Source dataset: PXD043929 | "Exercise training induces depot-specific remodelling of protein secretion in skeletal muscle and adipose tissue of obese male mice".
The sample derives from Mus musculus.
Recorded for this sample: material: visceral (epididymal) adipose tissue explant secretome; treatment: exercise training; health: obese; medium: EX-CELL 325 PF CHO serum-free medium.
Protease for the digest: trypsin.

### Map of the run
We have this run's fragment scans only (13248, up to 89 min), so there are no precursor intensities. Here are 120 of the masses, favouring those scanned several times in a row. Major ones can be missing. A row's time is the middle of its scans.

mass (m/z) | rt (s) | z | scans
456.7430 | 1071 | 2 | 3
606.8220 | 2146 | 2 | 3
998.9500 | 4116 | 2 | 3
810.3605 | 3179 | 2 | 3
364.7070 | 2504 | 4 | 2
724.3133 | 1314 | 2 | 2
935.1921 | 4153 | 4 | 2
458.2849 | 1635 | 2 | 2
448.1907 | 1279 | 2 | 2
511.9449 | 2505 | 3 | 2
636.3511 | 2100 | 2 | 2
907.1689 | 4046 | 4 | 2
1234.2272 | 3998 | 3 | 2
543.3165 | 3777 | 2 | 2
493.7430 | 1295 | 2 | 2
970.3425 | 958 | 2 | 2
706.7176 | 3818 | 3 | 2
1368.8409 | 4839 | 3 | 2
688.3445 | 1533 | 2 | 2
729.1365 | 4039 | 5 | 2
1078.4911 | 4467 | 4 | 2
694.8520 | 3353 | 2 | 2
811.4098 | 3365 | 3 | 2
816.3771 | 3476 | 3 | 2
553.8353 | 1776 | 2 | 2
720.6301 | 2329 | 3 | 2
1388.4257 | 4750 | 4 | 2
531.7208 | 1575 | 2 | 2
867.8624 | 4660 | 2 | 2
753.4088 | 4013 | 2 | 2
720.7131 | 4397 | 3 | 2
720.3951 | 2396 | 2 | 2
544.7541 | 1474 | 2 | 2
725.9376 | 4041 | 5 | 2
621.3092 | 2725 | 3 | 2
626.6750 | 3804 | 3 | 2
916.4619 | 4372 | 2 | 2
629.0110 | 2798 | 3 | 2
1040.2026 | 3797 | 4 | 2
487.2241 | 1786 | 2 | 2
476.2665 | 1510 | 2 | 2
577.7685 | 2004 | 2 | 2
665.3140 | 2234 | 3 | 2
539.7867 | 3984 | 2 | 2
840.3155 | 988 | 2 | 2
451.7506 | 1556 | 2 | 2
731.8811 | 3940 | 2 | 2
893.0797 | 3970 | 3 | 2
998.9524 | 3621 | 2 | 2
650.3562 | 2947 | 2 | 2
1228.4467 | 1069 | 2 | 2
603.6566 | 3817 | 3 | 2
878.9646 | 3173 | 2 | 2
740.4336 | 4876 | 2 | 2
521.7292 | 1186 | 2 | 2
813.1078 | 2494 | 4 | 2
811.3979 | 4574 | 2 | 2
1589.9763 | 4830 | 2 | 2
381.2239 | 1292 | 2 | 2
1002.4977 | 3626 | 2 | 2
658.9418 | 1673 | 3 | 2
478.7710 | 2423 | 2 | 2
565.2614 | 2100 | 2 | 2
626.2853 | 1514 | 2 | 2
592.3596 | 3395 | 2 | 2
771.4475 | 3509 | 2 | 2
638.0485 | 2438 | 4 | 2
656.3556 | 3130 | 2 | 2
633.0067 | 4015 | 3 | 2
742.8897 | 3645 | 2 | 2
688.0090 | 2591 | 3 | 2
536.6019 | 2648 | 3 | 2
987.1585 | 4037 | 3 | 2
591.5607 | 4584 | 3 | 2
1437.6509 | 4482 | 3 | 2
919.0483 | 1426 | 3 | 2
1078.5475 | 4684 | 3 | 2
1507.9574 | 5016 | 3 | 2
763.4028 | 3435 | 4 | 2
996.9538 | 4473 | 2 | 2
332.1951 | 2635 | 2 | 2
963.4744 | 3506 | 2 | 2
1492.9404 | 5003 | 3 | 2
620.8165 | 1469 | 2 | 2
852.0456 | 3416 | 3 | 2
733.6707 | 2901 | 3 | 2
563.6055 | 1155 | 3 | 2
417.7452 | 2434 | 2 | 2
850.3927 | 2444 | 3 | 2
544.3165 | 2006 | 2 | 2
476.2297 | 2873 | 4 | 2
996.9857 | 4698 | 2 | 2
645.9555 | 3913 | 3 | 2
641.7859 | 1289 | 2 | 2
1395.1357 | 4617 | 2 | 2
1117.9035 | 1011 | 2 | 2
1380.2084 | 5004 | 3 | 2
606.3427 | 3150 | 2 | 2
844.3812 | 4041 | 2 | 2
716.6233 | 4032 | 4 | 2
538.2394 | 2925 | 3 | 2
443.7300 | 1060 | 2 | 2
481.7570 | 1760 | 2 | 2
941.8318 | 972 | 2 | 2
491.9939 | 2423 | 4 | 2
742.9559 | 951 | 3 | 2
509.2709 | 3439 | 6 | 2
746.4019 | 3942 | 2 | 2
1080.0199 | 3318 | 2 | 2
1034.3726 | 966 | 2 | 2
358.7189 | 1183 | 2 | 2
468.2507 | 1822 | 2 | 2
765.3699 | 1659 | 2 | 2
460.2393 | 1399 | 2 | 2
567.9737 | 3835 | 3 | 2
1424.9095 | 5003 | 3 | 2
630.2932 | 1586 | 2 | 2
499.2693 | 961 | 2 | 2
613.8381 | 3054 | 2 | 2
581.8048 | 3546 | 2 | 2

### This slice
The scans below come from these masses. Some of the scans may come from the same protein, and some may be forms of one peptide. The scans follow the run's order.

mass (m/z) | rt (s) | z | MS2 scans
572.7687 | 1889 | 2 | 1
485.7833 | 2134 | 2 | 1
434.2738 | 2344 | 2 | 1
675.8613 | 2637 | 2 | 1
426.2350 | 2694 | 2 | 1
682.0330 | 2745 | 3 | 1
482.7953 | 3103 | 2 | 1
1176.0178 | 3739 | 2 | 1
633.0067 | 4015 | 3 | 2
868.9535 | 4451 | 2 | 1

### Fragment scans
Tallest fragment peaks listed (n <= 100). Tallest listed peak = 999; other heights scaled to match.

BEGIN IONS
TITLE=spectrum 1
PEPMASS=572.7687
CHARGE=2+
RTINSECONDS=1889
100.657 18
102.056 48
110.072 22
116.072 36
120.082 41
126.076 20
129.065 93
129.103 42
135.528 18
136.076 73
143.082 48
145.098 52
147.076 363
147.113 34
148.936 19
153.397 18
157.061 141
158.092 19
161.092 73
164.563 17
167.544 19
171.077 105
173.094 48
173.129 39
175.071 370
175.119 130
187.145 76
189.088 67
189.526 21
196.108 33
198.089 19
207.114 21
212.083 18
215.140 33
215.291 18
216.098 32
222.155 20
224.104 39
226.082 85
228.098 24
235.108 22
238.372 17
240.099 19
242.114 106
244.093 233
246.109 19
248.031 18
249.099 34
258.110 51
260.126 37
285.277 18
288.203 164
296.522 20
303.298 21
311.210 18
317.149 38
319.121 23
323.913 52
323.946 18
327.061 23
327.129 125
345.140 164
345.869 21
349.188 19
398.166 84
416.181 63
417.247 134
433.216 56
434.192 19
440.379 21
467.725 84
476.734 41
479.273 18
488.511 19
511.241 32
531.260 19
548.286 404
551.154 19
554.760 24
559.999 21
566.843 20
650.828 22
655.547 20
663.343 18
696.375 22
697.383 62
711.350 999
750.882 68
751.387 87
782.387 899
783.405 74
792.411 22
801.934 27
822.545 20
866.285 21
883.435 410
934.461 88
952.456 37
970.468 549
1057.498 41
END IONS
Assignments: 175.119 [y1], 288.203 [y2], 417.247 [y3], 548.286 [y4], 711.350 [y5], 782.387 [y6], 883.435 [y7], 970.468 [y8], 1057.498 [y9], 175.071 [b2], 434.192 [b5], 158.092 [y1-17], 531.260 [y4-17], 433.216 [y7-18(2+)], 952.456 [y8-18], 476.734 [y8-18(2+)], 157.061 [b2-18], 244.093 [b3-18], 345.140 [b4-18], 416.181 [b5-18], 147.076 [a2], 145.098 [internal TA-28], 161.092 [internal ST-28], 171.077 [internal ST-18], 173.094 [internal TA], 189.088 [internal ST], 207.114 [internal AY-28], 235.108 [internal AY], 242.114 [internal STA-18], 260.126 [internal STA], 102.056 [imm(E)], 136.076 [imm(Y)]
Rank 1: SSSTAYMELR (99%)
Source protein: MAb 31C6 heavy chain (HC, A0A0B6VMB2)

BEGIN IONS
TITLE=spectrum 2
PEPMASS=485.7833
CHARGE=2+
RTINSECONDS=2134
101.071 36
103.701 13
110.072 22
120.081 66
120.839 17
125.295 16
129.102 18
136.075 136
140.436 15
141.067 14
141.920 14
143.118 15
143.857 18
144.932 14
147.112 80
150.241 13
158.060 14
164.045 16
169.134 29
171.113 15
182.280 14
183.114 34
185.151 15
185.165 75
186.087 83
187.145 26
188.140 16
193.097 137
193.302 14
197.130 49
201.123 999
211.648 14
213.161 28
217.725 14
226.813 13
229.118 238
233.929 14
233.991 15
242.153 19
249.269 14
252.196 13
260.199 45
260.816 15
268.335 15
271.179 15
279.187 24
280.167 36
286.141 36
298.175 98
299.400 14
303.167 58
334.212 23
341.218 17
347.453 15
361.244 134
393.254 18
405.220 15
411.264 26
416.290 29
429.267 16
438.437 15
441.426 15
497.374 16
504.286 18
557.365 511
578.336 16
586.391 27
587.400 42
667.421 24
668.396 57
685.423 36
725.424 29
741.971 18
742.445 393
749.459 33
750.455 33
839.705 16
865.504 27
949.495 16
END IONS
Assignments: 147.112 [y1], 260.199 [y2], 361.244 [y3], 557.365 [y5], 279.187 [y5(2+)], 685.423 [y6], 742.445 [y7], 229.118 [b2], 286.141 [b3], 129.102 [y1-18], 668.396 [y6-17], 334.212 [y6-18(2+)], 725.424 [y7-17], 201.123 [a2], 143.118 [internal LG-28], 169.134 [internal PV-28], 171.113 [internal LG], 186.087 [internal GQ], 197.130 [internal PV], 280.167 [internal PVT-18], 298.175 [internal PVT], 101.071 [imm(Q)]
Rank 1: DLGQPVTLK (99%)
Source protein: Hormone-sensitive lipase (Lipe, P54310)

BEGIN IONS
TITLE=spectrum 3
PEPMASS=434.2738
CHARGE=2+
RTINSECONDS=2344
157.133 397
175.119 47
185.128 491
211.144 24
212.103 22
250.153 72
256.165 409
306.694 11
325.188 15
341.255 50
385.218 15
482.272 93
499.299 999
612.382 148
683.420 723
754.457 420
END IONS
Assignments: 175.119 [y1], 499.299 [y5], 250.153 [y5(2+)], 612.382 [y6], 306.694 [y6(2+)], 683.420 [y7], 754.457 [y8], 185.128 [b2], 256.165 [b3], 385.218 [y4-17], 482.272 [y5-17], 157.133 [a2], 211.144 [internal LP], 325.188 [internal PVAG]
Rank 1: LAALPVAGR (99%)
Source protein: Syntaxin-17 (Stx17, Q9D614)

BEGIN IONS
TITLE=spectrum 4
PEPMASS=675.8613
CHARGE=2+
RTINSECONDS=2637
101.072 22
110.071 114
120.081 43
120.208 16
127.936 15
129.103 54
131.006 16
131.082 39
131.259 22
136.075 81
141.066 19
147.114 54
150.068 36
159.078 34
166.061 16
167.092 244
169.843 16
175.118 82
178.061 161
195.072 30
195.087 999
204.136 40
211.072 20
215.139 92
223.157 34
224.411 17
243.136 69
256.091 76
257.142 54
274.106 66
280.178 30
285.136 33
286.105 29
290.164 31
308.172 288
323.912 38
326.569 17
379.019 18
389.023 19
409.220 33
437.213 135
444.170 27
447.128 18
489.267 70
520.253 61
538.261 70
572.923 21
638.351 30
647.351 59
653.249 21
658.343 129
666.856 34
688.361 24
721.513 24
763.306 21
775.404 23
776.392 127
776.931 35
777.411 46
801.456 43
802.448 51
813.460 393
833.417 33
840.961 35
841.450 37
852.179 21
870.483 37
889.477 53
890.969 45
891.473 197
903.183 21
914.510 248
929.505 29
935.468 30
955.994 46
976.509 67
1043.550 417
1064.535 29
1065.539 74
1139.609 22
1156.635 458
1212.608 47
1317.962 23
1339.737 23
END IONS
Assignments: 175.118 [y1], 813.460 [y6], 914.510 [y7], 1043.550 [y8], 1156.635 [y9], 647.351 [y10(2+)], 195.087 [b2], 308.172 [b3], 437.213 [b4], 538.261 [b5], 1139.609 [y9-17], 638.351 [y10-18(2+)], 290.164 [b3-18], 520.253 [b5-18], 167.092 [a2], 280.178 [a3], 409.220 [a4], 666.856 [parent-18(2+)], 110.071 [imm(H)]
Rank 1: GHLETPIWIER (99%)
Source protein: Neutral alpha-glucosidase AB (Ganab, Q8BHN3)

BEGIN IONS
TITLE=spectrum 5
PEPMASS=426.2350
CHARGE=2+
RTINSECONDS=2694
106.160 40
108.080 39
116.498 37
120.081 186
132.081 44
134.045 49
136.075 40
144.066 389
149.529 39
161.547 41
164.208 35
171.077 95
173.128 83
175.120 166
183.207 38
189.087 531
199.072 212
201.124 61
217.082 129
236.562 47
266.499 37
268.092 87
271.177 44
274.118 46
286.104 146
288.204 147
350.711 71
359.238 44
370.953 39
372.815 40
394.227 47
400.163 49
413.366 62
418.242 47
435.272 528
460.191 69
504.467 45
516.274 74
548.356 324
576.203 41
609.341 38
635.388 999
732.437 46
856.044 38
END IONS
Assignments: 175.120 [y1], 288.204 [y2], 435.272 [y3], 548.356 [y4], 635.388 [y5], 217.082 [b2], 271.177 [y2-17], 418.242 [y3-17], 199.072 [b2-18], 286.104 [b3-18], 189.087 [a2], 173.128 [internal SL-28], 201.124 [internal SL], 120.081 [imm(F)]
Rank 1: DTSLFLR (99%)
Source protein: Hormone-sensitive lipase (Lipe, P54310)

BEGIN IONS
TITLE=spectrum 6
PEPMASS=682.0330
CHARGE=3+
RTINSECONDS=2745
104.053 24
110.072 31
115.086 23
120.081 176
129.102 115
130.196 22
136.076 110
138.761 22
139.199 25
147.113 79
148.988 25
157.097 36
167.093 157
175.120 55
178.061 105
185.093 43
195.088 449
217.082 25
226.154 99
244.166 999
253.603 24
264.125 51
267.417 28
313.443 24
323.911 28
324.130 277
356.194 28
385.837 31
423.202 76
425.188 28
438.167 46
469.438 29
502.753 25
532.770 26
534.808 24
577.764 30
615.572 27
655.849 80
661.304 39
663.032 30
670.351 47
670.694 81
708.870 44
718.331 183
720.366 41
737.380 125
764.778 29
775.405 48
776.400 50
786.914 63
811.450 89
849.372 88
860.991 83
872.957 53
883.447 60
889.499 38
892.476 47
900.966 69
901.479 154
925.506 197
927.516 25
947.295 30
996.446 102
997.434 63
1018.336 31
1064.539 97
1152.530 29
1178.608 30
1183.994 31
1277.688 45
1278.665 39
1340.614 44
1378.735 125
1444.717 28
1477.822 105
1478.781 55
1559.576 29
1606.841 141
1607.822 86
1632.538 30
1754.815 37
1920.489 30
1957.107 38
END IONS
Assignments: 147.113 [y1], 244.166 [y2], 811.450 [y14(2+)], 860.991 [y15(2+)], 925.506 [y16(2+)], 663.032 [y17(3+)], 195.088 [b2], 324.130 [b3], 423.202 [b4], 655.849 [b12(2+)], 737.380 [b13(2+)], 786.914 [b14(2+)], 900.966 [b16(2+)], 129.102 [y1-18], 226.154 [y2-18], 167.093 [a2], 157.097 [internal PS-28], 185.093 [internal PS], 110.072 [imm(H)], 136.076 [imm(Y)]
Rank 1: GHEVTVLRPSAYYVLDPK (90%)
Source protein: UDP-glucuronosyltransferase 2B17 (Ugt2b17, P17717)

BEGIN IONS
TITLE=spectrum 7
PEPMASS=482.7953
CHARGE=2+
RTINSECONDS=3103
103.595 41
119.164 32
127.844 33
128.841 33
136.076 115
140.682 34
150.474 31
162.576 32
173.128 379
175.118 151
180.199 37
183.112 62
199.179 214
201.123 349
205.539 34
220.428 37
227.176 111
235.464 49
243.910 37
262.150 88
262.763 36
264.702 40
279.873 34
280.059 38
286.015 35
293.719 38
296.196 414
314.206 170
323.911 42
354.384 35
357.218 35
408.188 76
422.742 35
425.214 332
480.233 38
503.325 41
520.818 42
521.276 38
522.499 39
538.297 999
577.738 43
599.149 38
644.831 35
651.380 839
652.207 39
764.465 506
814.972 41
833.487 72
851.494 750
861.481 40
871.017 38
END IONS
Assignments: 175.118 [y1], 262.150 [y2], 425.214 [y3], 538.297 [y4], 651.380 [y5], 764.465 [y6], 851.494 [y7], 201.123 [b2], 314.206 [b3], 408.188 [y3-17], 833.487 [y7-18], 183.112 [b2-18], 296.196 [b3-18], 173.128 [a2], 199.179 [internal LI-28], 227.176 [internal LI], 503.325 [internal LILY], 136.076 [imm(Y)]
Rank 1: LSLILYSR (99%)
Source protein: Vitamin D-binding protein (Gc, P21614)

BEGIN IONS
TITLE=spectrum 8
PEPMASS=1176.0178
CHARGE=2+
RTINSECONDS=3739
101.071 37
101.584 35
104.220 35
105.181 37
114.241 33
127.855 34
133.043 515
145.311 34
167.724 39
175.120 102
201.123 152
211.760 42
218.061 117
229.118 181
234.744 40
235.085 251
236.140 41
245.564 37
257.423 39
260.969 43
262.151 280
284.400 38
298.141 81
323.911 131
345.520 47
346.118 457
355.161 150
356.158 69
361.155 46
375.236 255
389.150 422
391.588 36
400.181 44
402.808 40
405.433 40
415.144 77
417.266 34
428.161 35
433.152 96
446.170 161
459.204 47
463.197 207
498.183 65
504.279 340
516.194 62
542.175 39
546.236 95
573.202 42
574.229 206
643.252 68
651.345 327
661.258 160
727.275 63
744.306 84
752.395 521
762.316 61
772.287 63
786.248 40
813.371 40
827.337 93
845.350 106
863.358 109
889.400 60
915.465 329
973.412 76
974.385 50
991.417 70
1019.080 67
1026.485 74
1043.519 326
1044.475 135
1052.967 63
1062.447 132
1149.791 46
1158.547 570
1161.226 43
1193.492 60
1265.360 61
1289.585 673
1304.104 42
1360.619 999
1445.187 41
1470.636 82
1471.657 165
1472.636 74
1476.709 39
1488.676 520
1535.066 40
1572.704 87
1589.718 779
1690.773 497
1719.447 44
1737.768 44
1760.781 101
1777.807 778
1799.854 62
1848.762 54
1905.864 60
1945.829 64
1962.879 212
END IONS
Assignments: 175.120 [y1], 262.151 [y2], 375.236 [y3], 504.279 [y4], 651.345 [y5], 752.395 [y6], 915.465 [y7], 1043.519 [y8], 1158.547 [y9], 1289.585 [y10], 1360.619 [y11], 1488.676 [y12], 1589.718 [y13], 1690.773 [y14], 1777.807 [y15], 889.400 [y15(2+)], 1905.864 [y16], 1962.879 [y17], 229.118 [b2], 389.150 [b3], 446.170 [b4], 574.229 [b5], 661.258 [b6], 762.316 [b7], 863.358 [b8], 991.417 [b9], 1062.447 [b10], 1193.492 [b11], 1026.485 [y8-17], 1471.657 [y12-17], 1572.704 [y13-17], 1760.781 [y15-17], 1052.967 [y18-18(2+)], 428.161 [b4-18], 643.252 [b6-18], 744.306 [b7-18], 845.350 [b8-18], 973.412 [b9-18], 974.385 [b9-17], 201.123 [a2], 361.155 [a3], 546.236 [a5], 218.061 [internal C[Carbamidomethyl]G], 346.118 [internal C[Carbamidomethyl]GQ], 433.152 [internal C[Carbamidomethyl]GQS], 459.204 [internal LC[Carbamidomethyl]GQ], 101.071 [imm(Q)], 133.043 [imm(C(cam))]
Rank 1: DLC[Carbamidomethyl]GQSTTQAMDQYTFELSR (99%)
Source protein: Vitamin D-binding protein (Gc, P21614)

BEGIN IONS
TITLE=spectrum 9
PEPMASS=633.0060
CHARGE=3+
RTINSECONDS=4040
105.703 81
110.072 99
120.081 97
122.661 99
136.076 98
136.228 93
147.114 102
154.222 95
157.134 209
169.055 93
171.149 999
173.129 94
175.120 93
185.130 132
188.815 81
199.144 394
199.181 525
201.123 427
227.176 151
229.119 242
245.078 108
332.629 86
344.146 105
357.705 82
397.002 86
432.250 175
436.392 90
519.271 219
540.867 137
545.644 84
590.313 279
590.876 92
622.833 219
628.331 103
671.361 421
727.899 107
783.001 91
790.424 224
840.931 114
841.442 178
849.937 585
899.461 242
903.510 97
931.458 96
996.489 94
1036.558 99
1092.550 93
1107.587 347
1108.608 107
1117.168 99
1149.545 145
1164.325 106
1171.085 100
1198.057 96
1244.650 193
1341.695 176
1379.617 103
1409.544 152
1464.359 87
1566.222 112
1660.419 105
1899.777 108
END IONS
Assignments: 175.120 [y1], 519.271 [y4], 590.313 [y5], 903.510 [y8], 1244.650 [y11], 622.833 [y11(2+)], 1341.695 [y12], 671.361 [y12(2+)], 727.899 [y13(2+)], 849.937 [y15(2+)], 899.461 [y16(2+)], 199.144 [b2], 790.424 [b7], 1107.587 [b10], 840.931 [y15-18(2+)], 171.149 [a2], 157.134 [internal LA-28], 173.129 [internal LS-28], 185.130 [internal LA], 201.123 [internal LS], 229.119 [internal VE], 245.078 [internal ED], 344.146 [internal VED], 110.072 [imm(H)], 120.081 [imm(F)]
Rank 1: VVEDLPHGFLSLAALC[Carbamidomethyl]R (99%)
Source protein: Hormone-sensitive lipase (Lipe, P54310)

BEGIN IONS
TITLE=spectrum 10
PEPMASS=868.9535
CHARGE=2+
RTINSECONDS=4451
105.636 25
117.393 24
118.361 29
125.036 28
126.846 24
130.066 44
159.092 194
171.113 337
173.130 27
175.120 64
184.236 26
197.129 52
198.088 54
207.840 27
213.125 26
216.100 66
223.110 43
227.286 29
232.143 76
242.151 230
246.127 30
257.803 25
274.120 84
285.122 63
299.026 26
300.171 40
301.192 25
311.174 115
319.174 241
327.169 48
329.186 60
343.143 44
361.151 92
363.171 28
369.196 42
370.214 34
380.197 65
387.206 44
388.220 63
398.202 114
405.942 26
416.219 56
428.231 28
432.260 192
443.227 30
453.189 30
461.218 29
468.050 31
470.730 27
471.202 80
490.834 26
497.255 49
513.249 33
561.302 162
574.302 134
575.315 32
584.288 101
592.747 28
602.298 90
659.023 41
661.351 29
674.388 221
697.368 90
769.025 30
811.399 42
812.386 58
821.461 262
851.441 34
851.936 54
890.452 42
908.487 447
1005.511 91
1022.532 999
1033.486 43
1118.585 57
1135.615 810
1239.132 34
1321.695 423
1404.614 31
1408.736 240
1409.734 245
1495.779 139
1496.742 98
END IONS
Assignments: 175.120 [y1], 232.143 [y2], 319.174 [y3], 432.260 [y4], 561.302 [y5], 674.388 [y6], 821.461 [y7], 908.487 [y8], 1022.532 [y9], 1135.615 [y10], 1321.695 [y11], 661.351 [y11(2+)], 1408.736 [y12], 1495.779 [y13], 171.113 [b2], 242.151 [b3], 329.186 [b4], 416.219 [b5], 602.298 [b6], 1005.511 [y9-17], 1118.585 [y10-17], 311.174 [b4-18], 398.202 [b5-18], 584.288 [b6-18], 697.368 [b7-18], 812.386 [b8-17], 301.192 [a4], 388.220 [a5], 574.302 [a6], 198.088 [internal GAS-18], 216.100 [internal GAS], 246.127 [internal SW-28], 274.120 [internal SW], 300.171 [internal WL], 343.143 [internal SSW-18], 361.151 [internal SSW], 369.196 [internal SWL-18], 387.206 [internal SWL], 159.092 [imm(W)], 1409.734 [y12 iso1]
Rank 1: LGASSWLNSFLELSGR (99%)
Source protein: Hormone-sensitive lipase (Lipe, P54310)

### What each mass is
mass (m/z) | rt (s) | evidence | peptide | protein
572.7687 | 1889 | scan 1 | SSSTAYMELR | MAb 31C6 heavy chain (A0A0B6VMB2)
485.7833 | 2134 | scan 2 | DLGQPVTLK | Lipe
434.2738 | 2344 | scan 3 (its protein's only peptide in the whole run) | LAALPVAGR | Stx17 (rests on one peptide)
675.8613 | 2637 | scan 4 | GHLETPIWIER | Ganab
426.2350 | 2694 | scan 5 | DTSLFLR | Lipe
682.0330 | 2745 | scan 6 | GHEVTVLRPSAYYVLDPK | Ugt2b17
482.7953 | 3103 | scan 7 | LSLILYSR | Gc
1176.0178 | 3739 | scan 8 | DLC[Carbamidomethyl]GQSTTQAMDQYTFELSR | Gc
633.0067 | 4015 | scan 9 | VVEDLPHGFLSLAALC[Carbamidomethyl]R | Lipe
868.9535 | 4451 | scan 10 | LGASSWLNSFLELSGR | Lipe

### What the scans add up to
- Scans 2, 5, 9 and 10: 4 peptides of Hormone-sensitive lipase (Lipe, P54310). These scans cover residues 510-516, 520-535 and 709-734 of its 759 residues.
- Scans 7 and 8: 2 peptides of Vitamin D-binding protein (Gc, P21614). These scans cover residues 43-50 and 333-352 of its 476 residues.